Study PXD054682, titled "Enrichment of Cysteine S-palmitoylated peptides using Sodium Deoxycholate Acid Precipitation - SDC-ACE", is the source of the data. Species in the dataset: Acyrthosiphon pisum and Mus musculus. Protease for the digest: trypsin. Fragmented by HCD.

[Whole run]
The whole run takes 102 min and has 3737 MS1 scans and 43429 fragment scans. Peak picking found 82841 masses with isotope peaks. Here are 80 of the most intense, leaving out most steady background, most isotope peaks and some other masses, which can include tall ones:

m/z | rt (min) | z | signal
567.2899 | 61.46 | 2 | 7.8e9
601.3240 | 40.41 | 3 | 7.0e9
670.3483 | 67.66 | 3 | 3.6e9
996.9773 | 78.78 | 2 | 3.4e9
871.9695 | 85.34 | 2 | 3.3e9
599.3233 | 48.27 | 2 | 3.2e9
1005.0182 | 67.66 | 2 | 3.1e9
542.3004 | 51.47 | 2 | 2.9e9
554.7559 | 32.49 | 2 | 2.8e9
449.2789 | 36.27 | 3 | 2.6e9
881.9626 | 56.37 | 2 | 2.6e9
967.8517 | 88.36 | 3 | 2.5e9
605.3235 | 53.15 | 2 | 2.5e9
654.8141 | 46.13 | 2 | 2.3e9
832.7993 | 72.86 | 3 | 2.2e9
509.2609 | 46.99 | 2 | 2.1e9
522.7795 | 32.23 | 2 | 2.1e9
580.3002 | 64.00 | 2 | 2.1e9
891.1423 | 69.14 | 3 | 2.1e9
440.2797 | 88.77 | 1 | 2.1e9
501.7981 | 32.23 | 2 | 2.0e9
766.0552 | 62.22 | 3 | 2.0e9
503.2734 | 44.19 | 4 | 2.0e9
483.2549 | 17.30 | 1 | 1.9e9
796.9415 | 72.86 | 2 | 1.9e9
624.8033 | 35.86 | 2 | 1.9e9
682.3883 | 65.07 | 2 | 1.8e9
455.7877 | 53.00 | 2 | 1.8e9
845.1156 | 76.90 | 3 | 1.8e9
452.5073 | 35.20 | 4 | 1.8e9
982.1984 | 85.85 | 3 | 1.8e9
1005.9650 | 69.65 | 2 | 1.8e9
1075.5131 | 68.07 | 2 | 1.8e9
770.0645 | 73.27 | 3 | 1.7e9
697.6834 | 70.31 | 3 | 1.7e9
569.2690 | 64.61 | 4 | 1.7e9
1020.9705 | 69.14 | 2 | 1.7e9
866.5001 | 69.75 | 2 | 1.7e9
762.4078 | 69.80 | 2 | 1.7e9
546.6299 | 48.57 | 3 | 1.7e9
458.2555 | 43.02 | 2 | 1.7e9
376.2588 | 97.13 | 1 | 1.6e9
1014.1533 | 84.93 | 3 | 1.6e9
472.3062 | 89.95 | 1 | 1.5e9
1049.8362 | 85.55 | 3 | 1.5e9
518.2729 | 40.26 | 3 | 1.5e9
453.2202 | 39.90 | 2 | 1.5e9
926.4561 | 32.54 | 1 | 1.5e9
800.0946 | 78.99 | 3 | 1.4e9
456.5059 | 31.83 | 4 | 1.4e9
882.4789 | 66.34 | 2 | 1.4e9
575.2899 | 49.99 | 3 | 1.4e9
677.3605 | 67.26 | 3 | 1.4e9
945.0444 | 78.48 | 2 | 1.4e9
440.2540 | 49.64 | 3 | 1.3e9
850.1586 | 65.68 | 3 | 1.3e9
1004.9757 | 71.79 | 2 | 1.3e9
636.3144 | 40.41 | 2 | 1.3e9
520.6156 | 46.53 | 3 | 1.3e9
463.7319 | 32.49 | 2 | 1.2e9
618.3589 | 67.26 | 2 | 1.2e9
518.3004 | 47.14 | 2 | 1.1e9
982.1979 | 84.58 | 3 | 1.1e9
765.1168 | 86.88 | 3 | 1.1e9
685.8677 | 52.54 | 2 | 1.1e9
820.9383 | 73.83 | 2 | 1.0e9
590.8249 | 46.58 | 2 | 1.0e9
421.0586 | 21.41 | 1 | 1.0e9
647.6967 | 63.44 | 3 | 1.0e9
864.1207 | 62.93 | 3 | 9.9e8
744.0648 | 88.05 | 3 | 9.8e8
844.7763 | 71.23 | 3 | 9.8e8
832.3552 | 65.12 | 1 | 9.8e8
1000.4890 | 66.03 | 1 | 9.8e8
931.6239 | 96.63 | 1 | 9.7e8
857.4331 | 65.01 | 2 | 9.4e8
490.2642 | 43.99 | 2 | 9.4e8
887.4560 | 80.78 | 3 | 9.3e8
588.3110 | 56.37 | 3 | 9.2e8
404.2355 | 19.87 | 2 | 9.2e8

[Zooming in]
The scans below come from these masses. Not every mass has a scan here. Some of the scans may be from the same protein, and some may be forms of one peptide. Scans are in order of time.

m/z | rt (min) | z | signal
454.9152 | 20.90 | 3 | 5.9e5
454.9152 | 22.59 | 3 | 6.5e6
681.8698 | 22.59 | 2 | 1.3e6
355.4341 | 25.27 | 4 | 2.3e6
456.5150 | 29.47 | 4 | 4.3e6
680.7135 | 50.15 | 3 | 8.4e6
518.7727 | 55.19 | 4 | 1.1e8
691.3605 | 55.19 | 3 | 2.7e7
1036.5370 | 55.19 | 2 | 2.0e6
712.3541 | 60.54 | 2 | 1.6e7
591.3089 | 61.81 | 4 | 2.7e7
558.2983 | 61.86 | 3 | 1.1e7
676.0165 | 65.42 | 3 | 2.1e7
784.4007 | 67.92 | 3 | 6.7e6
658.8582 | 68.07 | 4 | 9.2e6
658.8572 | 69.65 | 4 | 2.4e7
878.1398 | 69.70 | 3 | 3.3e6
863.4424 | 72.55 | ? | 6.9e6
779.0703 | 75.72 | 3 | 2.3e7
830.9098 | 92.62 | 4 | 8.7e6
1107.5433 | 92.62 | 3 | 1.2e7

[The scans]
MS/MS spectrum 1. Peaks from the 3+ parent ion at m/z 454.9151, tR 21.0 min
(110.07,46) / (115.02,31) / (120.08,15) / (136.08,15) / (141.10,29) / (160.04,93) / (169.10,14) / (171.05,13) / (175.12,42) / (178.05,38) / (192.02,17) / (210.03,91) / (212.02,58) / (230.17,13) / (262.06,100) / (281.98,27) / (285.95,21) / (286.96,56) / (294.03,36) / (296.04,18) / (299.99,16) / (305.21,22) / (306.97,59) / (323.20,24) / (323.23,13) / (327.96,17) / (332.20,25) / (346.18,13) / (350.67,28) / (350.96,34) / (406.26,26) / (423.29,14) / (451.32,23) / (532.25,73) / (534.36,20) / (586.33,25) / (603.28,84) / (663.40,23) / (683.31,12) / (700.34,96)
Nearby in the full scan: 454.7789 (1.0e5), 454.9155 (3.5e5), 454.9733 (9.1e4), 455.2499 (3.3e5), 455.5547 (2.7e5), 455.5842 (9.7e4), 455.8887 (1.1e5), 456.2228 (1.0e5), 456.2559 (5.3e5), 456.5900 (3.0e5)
What each peak is: y1 at 175.12; whole tag at 305.21; b3-H2O++ at 323.20; b3++ at 332.20; y3 at 346.18; y7++ at 350.67; y5 at 532.25; b2 at 534.36; y6 at 603.28; b3 at 663.40; y7-NH3 at 683.31; y7 at 700.34
Interpretation: TK(tmtpro)EPAGENGR (confidence 99%)
From: NADPH--cytochrome P450 reductase (Por, P37040)

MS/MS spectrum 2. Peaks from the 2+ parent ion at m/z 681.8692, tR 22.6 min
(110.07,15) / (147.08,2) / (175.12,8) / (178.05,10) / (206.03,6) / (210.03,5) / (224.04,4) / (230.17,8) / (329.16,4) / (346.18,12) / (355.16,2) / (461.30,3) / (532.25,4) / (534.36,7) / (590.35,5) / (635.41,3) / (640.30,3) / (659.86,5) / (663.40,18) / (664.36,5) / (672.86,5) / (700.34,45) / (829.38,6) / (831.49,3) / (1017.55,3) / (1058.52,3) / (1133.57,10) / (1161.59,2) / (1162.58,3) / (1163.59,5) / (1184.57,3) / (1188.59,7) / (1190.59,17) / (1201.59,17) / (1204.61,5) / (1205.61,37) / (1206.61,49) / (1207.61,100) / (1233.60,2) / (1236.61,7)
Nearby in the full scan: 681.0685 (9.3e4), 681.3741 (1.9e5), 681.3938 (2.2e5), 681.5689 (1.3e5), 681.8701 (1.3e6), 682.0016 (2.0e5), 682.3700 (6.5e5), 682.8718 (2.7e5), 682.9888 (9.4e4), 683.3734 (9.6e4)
The same neutral mass as scan 1, in a different charge state, but 2 min later. Shared peaks include that scan's b2, b3, y1, y3, y5 and y7.
What each peak is: y1 at 175.12; y3-NH3 at 329.16; y3 at 346.18; internal EPAG at 355.16; y5 at 532.25; b2 at 534.36; a3 at 635.41; b3 at 663.40; prec-H2O++ at 672.86; y7 at 700.34; y8 at 829.38; b5 at 831.49; b7 at 1017.55
Interpretation: TK(tmtpro)EPAGENGR (confidence 99%)
From: NADPH--cytochrome P450 reductase (Por, P37040)

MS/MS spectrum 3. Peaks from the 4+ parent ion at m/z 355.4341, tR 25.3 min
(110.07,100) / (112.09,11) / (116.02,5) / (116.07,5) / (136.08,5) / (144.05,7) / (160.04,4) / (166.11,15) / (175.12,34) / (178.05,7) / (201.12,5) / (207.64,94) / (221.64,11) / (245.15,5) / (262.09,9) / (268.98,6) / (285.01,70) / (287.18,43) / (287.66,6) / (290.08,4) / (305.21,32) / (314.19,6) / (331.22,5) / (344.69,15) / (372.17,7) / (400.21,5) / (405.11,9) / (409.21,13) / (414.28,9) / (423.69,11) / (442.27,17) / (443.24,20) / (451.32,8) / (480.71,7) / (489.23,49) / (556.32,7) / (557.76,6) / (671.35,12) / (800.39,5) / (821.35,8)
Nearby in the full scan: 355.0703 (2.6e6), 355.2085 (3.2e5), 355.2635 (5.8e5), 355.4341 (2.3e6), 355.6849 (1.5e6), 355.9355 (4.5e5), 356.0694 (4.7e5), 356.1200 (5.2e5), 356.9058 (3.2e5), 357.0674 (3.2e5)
What each peak is: H immonium at 110.07; R-NH3 immonium at 112.09; y2++ at 166.11; y1 at 175.12; b1++ at 221.64; internal C(cam)E-CO at 262.09; y4++ at 287.18; internal C(cam)E at 290.08; whole tag at 305.21; y2-NH3 at 314.19; y2 at 331.22; y5++ at 344.69; y6-H2O++ at 400.21; internal C(cam)ED at 405.11; y6++ at 409.21; a1 at 414.28; b4++ at 423.69; b1 at 442.27; y3-NH3 at 443.24; y7-NH3++ at 480.71; y7++ at 489.23; y4-NH3 at 556.32; y5-NH3 at 671.35; y6-NH3 at 800.39
Interpretation: (tmtpro)-HC(cam)EDIERR (confidence 99%)
From: Arf-GAP with coiled-coil, ANK repeat and PH domain-containing protein 2 (Acap2, Q6ZQK5)

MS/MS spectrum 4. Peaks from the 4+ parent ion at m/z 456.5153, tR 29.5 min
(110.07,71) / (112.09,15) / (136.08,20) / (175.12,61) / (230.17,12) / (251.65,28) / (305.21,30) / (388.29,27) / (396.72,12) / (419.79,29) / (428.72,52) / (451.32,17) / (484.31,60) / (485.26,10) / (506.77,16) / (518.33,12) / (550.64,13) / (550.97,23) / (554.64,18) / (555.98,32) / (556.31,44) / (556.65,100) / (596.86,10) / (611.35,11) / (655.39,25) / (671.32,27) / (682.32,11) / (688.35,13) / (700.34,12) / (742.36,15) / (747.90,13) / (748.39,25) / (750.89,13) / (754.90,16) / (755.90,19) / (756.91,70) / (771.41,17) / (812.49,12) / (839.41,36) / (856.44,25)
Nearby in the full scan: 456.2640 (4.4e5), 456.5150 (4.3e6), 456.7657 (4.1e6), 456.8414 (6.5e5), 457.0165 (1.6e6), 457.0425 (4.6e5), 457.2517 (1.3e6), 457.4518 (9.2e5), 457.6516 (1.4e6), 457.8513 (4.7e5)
What each peak is: R-NH3 immonium at 112.09; y1 at 175.12; y4++ at 251.65; whole tag at 305.21; b2++ at 419.79; y8++ at 428.72; b3++ at 484.31; y4-NH3 at 485.26; b6++ at 596.86; y6-NH3 at 671.32; y6 at 688.35; y7-NH3 at 742.36; y8-NH3 at 839.41; y8 at 856.44
Interpretation: (tmtpro)-TK(tmtpro)EPAGENGRR (confidence 99%)
From: NADPH--cytochrome P450 reductase (Por, P37040)

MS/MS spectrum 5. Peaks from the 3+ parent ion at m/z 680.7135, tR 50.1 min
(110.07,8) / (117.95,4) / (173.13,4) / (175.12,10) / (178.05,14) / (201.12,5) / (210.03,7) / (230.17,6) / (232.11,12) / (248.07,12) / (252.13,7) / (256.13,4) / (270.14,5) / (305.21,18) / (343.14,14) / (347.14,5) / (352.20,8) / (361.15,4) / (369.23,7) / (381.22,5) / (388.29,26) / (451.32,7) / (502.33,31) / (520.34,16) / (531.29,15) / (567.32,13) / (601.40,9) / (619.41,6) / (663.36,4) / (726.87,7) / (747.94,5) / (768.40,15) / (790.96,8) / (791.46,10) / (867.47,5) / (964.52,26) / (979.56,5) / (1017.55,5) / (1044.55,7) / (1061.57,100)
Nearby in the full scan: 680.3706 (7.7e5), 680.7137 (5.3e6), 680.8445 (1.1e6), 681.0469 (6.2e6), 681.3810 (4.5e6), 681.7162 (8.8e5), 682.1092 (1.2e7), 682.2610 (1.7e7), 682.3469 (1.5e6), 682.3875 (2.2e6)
What each peak is: a2 at 173.13; y1 at 175.12; b2 at 201.12; internal SC(cam) at 248.07; whole tag at 305.21; b3-H2O at 343.14; internal SC(cam)V at 347.14; y3-NH3 at 352.20; b3 at 361.15; y3 at 369.23; internal SK(tmtpro)-H2O at 502.33; internal SK(tmtpro) at 520.34; y10++ at 531.29; y5 at 567.32; internal VSK(tmtpro)-H2O at 601.40; internal VSK(tmtpro) at 619.41; y6-H2O at 663.36; y7 at 768.40; y12++ at 790.96; y12++ iso1 at 791.46; y8 at 867.47; y9 at 964.52; b6 at 979.56; y10-NH3 at 1044.55; y10 at 1061.57
Interpretation: ISC(cam)VSK(tmtpro)PPVSNPTPPR (confidence 99%)
From: Dual specificity mitogen-activated protein kinase kinase 3 (Map2k3, O09110)

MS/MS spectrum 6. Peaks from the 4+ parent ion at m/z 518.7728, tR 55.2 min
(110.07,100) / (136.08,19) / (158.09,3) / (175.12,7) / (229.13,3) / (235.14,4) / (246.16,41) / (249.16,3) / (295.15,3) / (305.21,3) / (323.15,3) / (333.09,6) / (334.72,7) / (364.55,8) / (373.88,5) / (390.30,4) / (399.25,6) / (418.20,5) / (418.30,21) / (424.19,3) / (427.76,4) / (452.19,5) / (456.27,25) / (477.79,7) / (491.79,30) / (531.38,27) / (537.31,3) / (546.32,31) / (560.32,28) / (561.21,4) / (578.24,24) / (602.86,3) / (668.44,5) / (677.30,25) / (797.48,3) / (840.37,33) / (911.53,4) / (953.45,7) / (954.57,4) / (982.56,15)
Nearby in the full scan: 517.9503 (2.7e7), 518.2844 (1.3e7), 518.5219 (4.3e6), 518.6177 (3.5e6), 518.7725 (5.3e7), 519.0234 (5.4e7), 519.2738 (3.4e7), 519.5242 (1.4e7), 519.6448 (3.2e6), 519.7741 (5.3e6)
What each peak is: H immonium at 110.07; Y immonium at 136.08; y1-NH3 at 158.09; y1 at 175.12; y2-NH3 at 229.13; y2 at 246.16; whole tag at 305.21; internal GGAH at 323.15; internal C(cam)GD at 333.09; b3++ at 334.72; b8+++ at 373.88; a1 at 390.30; b4++ at 399.25; y4 at 418.20; b1 at 418.30; b5++ at 427.76; b6++ at 456.27; b7++ at 491.79; b2 at 531.38; b8++ at 560.32; y5-NH3 at 561.21; y5 at 578.24; b3 at 668.44; y6 at 677.30; b4 at 797.48; y7 at 840.37; b6 at 911.53; y8 at 953.45; a7 at 954.57; b7 at 982.56
Interpretation: (tmtpro)-LIHEGGAHIYVC(cam)GDAR (confidence 99%)
From: NADPH--cytochrome P450 reductase (Por, P37040)

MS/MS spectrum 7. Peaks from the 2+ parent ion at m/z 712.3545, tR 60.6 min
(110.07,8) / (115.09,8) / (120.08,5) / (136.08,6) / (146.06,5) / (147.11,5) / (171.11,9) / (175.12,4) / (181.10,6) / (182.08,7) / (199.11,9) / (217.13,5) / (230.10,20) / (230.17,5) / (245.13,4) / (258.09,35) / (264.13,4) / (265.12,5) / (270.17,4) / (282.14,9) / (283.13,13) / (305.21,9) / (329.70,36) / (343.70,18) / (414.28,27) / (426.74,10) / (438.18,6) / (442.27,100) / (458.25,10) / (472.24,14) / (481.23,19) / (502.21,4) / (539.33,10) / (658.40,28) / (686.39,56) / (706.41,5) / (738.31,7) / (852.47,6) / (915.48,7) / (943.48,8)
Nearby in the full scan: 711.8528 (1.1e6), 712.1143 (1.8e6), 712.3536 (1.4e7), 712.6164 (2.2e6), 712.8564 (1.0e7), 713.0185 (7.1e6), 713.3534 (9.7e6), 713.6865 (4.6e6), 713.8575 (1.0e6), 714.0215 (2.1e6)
What each peak is: H immonium at 110.07; F immonium at 120.08; Y immonium at 136.08; internal PT-CO at 171.11; internal PT-H2O at 181.10; y1 at 182.08; internal PT at 199.11; internal PF-CO at 217.13; internal PC(cam)-CO at 230.10; internal PF at 245.13; internal PC(cam) at 258.09; y2-H2O at 265.12; y2 at 283.13; whole tag at 305.21; a1 at 414.28; b1 at 442.27; b5++ at 472.24; y4 at 481.23; internal PFPC(cam) at 502.21; b2 at 539.33; a3 at 658.40; b3 at 686.39; y6 at 738.31; a5 at 915.48; b5 at 943.48
Interpretation: (tmtpro)-HPFPC(cam)PTTY (confidence 99%)
From: NADPH--cytochrome P450 reductase (Por, P37040)

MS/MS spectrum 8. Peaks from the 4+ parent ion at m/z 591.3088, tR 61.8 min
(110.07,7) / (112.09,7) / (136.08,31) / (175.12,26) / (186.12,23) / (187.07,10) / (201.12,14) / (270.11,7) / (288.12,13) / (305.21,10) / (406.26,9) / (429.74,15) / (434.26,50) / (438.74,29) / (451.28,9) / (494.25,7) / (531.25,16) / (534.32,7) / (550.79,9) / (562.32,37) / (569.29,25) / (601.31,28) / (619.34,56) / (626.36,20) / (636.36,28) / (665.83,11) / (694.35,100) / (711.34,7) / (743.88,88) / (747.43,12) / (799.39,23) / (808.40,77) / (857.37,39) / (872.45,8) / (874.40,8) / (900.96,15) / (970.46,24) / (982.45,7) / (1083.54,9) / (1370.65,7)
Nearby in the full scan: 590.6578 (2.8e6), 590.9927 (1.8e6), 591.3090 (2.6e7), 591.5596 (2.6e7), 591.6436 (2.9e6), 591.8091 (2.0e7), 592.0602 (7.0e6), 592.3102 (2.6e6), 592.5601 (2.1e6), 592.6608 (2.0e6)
What each peak is: R-NH3 immonium at 112.09; Y immonium at 136.08; y1 at 175.12; internal GE at 187.07; internal GET-H2O at 270.11; internal GET at 288.12; whole tag at 305.21; b5-H2O++ at 429.74; b5++ at 438.74; y7++ at 494.25; y4-NH3 at 531.25; y8++ at 550.79; y9++ at 601.31; y10++ at 665.83; y11++ at 694.35; y5 at 711.34; y12++ at 743.88; b4 at 747.43; y13-H2O++ at 799.39; y13++ at 808.40; y6-NH3 at 857.37; y6 at 874.40; y7-NH3 at 970.46; y8-NH3 at 1083.54; y11-NH3 at 1370.65
Interpretation: EQGK(tmtpro)EVGETLLYYGC(cam)RR (confidence 99%)
From: NADPH--cytochrome P450 reductase (Por, P37040)

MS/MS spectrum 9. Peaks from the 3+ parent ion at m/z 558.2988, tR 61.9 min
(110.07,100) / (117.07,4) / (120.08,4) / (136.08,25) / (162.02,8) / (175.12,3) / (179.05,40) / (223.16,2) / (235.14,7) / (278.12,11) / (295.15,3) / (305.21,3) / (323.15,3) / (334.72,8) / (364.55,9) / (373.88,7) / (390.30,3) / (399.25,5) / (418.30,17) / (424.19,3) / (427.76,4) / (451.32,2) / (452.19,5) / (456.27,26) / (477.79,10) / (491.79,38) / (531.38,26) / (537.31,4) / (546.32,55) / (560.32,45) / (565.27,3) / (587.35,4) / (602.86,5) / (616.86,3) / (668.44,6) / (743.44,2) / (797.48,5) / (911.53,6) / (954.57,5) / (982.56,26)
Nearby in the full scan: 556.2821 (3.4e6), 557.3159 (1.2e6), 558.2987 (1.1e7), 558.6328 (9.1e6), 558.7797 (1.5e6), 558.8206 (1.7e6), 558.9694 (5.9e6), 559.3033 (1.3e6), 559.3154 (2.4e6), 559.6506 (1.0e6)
Against scan 6, this peptide measures about 399.19 Da lighter. Recurring here: that scan's b4, b4++, b5++, b6, b6++, b7, b7++ and b8++. Moved by the same mass: scan 6's y5 to 179.05 (y1 here), y6 to 278.12 (y2 here).
What each peak is: H immonium at 110.07; Y immonium at 136.08; y1 at 179.05; y2 at 278.12; whole tag at 305.21; internal GGAH at 323.15; b3++ at 334.72; a1 at 390.30; b4++ at 399.25; b1 at 418.30; b5++ at 427.76; b6++ at 456.27; b7++ at 491.79; b2 at 531.38; b8++ at 560.32; b9++ at 616.86; b3 at 668.44; b4 at 797.48; b6 at 911.53; a7 at 954.57; b7 at 982.56
Interpretation: (tmtpro)-LIHEGGAHIYVC(cam) (confidence 99%)
From: NADPH--cytochrome P450 reductase (Por, P37040)

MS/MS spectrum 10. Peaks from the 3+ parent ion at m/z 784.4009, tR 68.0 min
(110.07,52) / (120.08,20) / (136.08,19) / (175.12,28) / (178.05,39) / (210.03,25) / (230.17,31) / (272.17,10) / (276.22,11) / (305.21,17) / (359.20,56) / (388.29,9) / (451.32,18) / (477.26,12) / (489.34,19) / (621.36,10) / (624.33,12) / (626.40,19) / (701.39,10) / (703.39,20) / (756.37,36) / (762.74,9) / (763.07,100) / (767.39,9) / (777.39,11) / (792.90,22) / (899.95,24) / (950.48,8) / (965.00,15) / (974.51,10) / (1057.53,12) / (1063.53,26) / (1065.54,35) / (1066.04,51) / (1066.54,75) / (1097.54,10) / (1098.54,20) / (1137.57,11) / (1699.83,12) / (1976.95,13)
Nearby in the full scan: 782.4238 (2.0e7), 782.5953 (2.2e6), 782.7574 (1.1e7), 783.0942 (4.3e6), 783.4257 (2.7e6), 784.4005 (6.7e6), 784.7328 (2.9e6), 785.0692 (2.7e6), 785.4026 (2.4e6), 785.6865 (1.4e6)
What each peak is: F immonium at 120.08; y1 at 175.12; y2 at 272.17; whole tag at 305.21; y3 at 359.20; b4-CH4SO at 703.39; prec-CH4SO+++ at 763.07; b4 at 767.39; y10++ at 792.90; y12++ at 899.95; y13++ at 950.48; y11 at 1699.83
Interpretation: (tmtpro)-M(ox)TVDFEEC(cam)LK(tmtpro)DSPR (confidence 99%)
From: Arf-GAP with coiled-coil, ANK repeat and PH domain-containing protein 2 (Acap2, Q6ZQK5)

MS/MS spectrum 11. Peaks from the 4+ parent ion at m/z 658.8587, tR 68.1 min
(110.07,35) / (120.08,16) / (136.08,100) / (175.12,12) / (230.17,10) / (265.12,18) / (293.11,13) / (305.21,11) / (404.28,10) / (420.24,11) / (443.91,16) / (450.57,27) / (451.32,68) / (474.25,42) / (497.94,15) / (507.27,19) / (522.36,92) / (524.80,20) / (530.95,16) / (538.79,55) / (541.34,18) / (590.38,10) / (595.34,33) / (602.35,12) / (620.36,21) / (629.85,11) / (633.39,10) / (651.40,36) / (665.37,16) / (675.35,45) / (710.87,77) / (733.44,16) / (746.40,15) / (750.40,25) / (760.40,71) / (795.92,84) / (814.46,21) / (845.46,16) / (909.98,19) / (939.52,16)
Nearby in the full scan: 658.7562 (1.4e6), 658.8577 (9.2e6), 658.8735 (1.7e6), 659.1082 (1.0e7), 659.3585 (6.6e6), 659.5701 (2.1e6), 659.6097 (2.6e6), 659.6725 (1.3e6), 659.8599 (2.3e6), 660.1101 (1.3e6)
What each peak is: H immonium at 110.07; Y immonium at 136.08; internal EY-CO at 265.12; internal EY at 293.11; whole tag at 305.21; b1 at 404.28; b9+++ at 450.57; y1 at 451.32; b10+++ at 474.25; b11+++ at 507.27; y2 at 522.36; b12+++ at 530.95; b7++ at 538.79; b2 at 541.34; b8++ at 595.34; y3-H2O at 633.39; y3 at 651.40; b9++ at 675.35; b10++ at 710.87; b11++ at 760.40; b12++ at 795.92; y4 at 814.46; b13++ at 845.46; b14++ at 909.98; b6 at 939.52
Interpretation: (tmtpro)-VHPN(deam)SVHIC(cam)AVAVEYEAK(tmtpro) (confidence 85%)
From: NADPH--cytochrome P450 reductase (Por, P37040)

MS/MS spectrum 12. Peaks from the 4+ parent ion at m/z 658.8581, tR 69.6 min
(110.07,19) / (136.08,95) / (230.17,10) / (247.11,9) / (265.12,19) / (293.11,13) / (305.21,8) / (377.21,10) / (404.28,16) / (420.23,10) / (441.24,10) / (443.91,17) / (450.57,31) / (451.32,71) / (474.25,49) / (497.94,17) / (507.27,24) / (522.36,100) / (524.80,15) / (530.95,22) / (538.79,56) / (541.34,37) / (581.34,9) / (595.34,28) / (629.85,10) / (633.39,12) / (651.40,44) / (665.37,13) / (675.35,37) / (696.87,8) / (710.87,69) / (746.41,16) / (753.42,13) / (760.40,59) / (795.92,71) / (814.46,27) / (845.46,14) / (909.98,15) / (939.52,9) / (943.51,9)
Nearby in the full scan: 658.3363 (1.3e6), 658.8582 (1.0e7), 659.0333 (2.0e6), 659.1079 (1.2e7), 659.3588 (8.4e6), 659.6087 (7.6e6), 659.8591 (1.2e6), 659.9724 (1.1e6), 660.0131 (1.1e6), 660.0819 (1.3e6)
Same precursor as scan 11. Shared peaks include scan 11's b12++, b12+++, b13++, b14++, y1, y2, y3 and y4.
What each peak is: H immonium at 110.07; Y immonium at 136.08; internal EY-CO at 265.12; internal EY at 293.11; whole tag at 305.21; b4++ at 377.21; b1 at 404.28; b9+++ at 450.57; y1 at 451.32; b10+++ at 474.25; b11+++ at 507.27; y2 at 522.36; b12+++ at 530.95; b7++ at 538.79; b2 at 541.34; b8++ at 595.34; y3-H2O at 633.39; y3 at 651.40; b9++ at 675.35; b10++ at 710.87; b4 at 753.42; b11++ at 760.40; b12++ at 795.92; y4 at 814.46; b13++ at 845.46; b14++ at 909.98; b6 at 939.52; y5 at 943.51
Interpretation: (tmtpro)-VHPN(deam)SVHIC(cam)AVAVEYEAK(tmtpro) (confidence 98%)
From: NADPH--cytochrome P450 reductase (Por, P37040)

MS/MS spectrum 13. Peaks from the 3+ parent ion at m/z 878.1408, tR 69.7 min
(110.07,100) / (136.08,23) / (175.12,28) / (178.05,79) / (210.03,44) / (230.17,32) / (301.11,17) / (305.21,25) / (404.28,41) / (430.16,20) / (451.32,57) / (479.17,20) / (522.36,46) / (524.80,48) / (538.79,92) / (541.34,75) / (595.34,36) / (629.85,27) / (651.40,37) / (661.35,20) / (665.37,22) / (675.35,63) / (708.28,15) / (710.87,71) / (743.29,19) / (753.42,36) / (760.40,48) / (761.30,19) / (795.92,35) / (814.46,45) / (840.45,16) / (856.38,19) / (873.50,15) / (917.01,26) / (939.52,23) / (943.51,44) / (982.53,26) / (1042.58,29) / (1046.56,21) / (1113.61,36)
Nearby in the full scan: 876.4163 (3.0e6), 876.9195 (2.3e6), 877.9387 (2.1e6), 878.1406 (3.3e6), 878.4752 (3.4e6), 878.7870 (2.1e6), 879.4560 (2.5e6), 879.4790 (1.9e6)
The same neutral mass as scan 12, at another charge and at about the same time. The peaks in common include that scan's b10++, b11++, b12++, y1, y2, y3, y4 and y5.
What each peak is: H immonium at 110.07; Y immonium at 136.08; whole tag at 305.21; b1 at 404.28; y1 at 451.32; y2 at 522.36; b7++ at 538.79; b2 at 541.34; b8++ at 595.34; y3 at 651.40; b9++ at 675.35; b10++ at 710.87; b4 at 753.42; b11++ at 760.40; b12++ at 795.92; y4 at 814.46; b5 at 840.45; b6 at 939.52; y5 at 943.51; y6 at 1042.58; y7 at 1113.61
Interpretation: (tmtpro)-VHPN(deam)SVHIC(cam)AVAVEYEAK(tmtpro) (confidence 98%)
From: NADPH--cytochrome P450 reductase (Por, P37040)

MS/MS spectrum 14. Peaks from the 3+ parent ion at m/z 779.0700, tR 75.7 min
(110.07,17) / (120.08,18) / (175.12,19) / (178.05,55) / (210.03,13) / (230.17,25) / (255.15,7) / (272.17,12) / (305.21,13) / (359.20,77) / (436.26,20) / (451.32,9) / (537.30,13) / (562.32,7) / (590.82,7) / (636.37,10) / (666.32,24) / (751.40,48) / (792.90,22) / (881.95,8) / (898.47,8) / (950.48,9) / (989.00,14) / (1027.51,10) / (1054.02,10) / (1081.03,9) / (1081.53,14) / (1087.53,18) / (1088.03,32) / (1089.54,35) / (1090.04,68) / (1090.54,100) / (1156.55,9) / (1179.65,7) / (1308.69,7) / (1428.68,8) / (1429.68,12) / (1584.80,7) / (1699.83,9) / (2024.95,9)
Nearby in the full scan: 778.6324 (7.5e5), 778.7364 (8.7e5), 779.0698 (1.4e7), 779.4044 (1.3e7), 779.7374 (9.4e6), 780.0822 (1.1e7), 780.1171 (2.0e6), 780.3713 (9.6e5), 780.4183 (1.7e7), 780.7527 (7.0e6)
Relative to scan 10, this peptide measures about 15.99 Da lighter. Shared peaks include scan 10's y1, y2, y3, y10++, y11 and y13++. Moved by the same mass: scan 10's b4 to 751.40.
What each peak is: F immonium at 120.08; y1 at 175.12; y2-NH3 at 255.15; y2 at 272.17; whole tag at 305.21; y3 at 359.20; b1 at 436.26; b2 at 537.30; b3 at 636.37; b4 at 751.40; y10++ at 792.90; b5 at 898.47; y13++ at 950.48; b11++ at 989.00; b6 at 1027.51; b7 at 1156.55; y7 at 1179.65; y8 at 1308.69; y10 at 1584.80; y11 at 1699.83
Interpretation: (tmtpro)-MTVDFEEC(cam)LK(tmtpro)DSPR (confidence 99%)
From: Arf-GAP with coiled-coil, ANK repeat and PH domain-containing protein 2 (Acap2, Q6ZQK5)

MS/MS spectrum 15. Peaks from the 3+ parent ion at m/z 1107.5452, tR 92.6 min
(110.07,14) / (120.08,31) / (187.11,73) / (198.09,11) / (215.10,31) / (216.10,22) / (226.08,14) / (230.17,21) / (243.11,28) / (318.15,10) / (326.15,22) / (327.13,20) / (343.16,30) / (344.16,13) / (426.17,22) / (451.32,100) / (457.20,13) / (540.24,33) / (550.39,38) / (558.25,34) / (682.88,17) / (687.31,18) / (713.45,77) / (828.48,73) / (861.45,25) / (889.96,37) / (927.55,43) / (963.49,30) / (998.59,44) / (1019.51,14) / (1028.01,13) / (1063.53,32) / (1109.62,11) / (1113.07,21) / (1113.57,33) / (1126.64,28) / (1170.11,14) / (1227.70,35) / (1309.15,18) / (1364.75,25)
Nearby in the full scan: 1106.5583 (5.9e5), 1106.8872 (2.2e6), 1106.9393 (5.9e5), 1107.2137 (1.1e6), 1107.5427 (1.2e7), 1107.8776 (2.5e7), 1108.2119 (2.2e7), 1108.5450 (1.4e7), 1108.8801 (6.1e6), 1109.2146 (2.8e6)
What each peak is: H immonium at 110.07; F immonium at 120.08; a2 at 187.11; internal NT-H2O at 198.09; b2 at 215.10; internal NT at 216.10; internal QN at 243.11; internal QNT-H2O at 326.15; b3 at 343.16; internal QNT at 344.16; internal FYD at 426.17; y1 at 451.32; b4 at 457.20; b5-H2O at 540.24; y2 at 550.39; b5 at 558.25; y9++ at 682.88; b6-H2O at 687.31; y3 at 713.45; y4 at 828.48; y12++ at 861.45; y13++ at 889.96; y5 at 927.55; y14++ at 963.49; y6 at 998.59; y15-NH3++ at 1019.51; y15++ at 1028.01; y16++ at 1063.53; y7-NH3 at 1109.62; y17++ at 1113.07; y17++ iso1 at 1113.57; y7 at 1126.64; y9 at 1364.75
Interpretation: DVQNTFYDIVAEFGPMEHTQAVDYVK(tmtpro) (confidence 99%)
From: NADPH--cytochrome P450 reductase (Por, P37040)

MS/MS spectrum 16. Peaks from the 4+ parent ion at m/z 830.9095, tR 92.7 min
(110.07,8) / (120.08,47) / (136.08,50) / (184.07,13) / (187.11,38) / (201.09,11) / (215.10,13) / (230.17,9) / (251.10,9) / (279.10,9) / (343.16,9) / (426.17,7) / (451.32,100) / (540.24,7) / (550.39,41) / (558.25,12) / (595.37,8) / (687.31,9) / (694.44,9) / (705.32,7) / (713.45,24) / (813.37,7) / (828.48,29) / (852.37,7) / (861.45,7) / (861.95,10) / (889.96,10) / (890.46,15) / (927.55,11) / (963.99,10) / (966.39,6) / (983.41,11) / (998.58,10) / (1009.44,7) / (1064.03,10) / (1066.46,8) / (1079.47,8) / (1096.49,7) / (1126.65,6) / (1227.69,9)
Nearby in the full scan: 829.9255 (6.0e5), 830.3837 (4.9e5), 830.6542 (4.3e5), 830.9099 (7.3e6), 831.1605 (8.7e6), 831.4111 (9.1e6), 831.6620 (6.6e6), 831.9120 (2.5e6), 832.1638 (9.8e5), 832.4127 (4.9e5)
Same neutral mass as scan 15, at another charge and at about the same time. Recurring here: scan 15's y2, y3, y4, y5, y6, y7, y12++ and y13++.
What each peak is: H immonium at 110.07; F immonium at 120.08; Y immonium at 136.08; a2 at 187.11; internal AE at 201.09; b2 at 215.10; internal YD-CO at 251.10; internal YD at 279.10; b3 at 343.16; internal FYD at 426.17; y1 at 451.32; b5-H2O at 540.24; y2 at 550.39; b5 at 558.25; b6-H2O at 687.31; b6 at 705.32; y3 at 713.45; y4 at 828.48; y12++ at 861.45; y12++ iso1 at 861.95; y13++ at 889.96; y13++ iso1 at 890.46; y5 at 927.55; b8-NH3 at 966.39; b8 at 983.41; y6 at 998.58; b9-NH3 at 1079.47; b9 at 1096.49; y7 at 1126.65; y8 at 1227.69
Interpretation: DVQNTFYDIVAEFGPMEHTQAVDYVK(tmtpro) (confidence 99%)
From: NADPH--cytochrome P450 reductase (Por, P37040)

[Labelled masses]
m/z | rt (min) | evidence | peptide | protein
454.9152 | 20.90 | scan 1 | TK(tmtpro)EPAGENGR | Por
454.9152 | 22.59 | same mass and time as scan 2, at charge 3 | TK(tmtpro)EPAGENGR | Por
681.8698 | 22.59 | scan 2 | TK(tmtpro)EPAGENGR | Por
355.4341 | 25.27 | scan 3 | (tmtpro)-HC(cam)EDIERR | Acap2
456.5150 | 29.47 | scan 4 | (tmtpro)-TK(tmtpro)EPAGENGRR | Por
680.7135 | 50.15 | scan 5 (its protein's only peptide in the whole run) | ISC(cam)VSK(tmtpro)PPVSNPTPPR | Map2k3 (rests on one peptide)
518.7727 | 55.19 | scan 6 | (tmtpro)-LIHEGGAHIYVC(cam)GDAR | Por
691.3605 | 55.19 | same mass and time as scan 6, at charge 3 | (tmtpro)-LIHEGGAHIYVC(cam)GDAR | Por
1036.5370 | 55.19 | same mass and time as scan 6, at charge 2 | (tmtpro)-LIHEGGAHIYVC(cam)GDAR | Por
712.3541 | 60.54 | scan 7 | (tmtpro)-HPFPC(cam)PTTY | Por
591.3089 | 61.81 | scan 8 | EQGK(tmtpro)EVGETLLYYGC(cam)RR | Por
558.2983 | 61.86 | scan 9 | (tmtpro)-LIHEGGAHIYVC(cam) | Por
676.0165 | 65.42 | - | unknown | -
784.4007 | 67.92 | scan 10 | (tmtpro)-M(ox)TVDFEEC(cam)LK(tmtpro)DSPR | Acap2
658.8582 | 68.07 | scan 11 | (tmtpro)-VHPN(deam)SVHIC(cam)AVAVEYEAK(tmtpro) | Por
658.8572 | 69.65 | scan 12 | (tmtpro)-VHPN(deam)SVHIC(cam)AVAVEYEAK(tmtpro) | Por
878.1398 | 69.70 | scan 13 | (tmtpro)-VHPN(deam)SVHIC(cam)AVAVEYEAK(tmtpro) | Por
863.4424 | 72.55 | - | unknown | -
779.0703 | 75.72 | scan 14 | (tmtpro)-MTVDFEEC(cam)LK(tmtpro)DSPR | Acap2
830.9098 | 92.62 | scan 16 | DVQNTFYDIVAEFGPMEHTQAVDYVK(tmtpro) | Por
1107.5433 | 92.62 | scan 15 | DVQNTFYDIVAEFGPMEHTQAVDYVK(tmtpro) | Por

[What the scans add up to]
- Scans 1, 2, 4, 6, 7, 8, 9, 11, 12, 13, 15 and 16: 8 peptides of NADPH--cytochrome P450 reductase (Por, P37040). These scans cover residues 359-367, 464-481, 496-506, 552-568, 619-634 and 639-664 of its 678 residues.
- Scans 3, 10 and 14: 2 peptides of Arf-GAP with coiled-coil, ANK repeat and PH domain-containing protein 2 (Acap2, Q6ZQK5). These scans cover residues 3-16 and 320-327 of its 770 residues.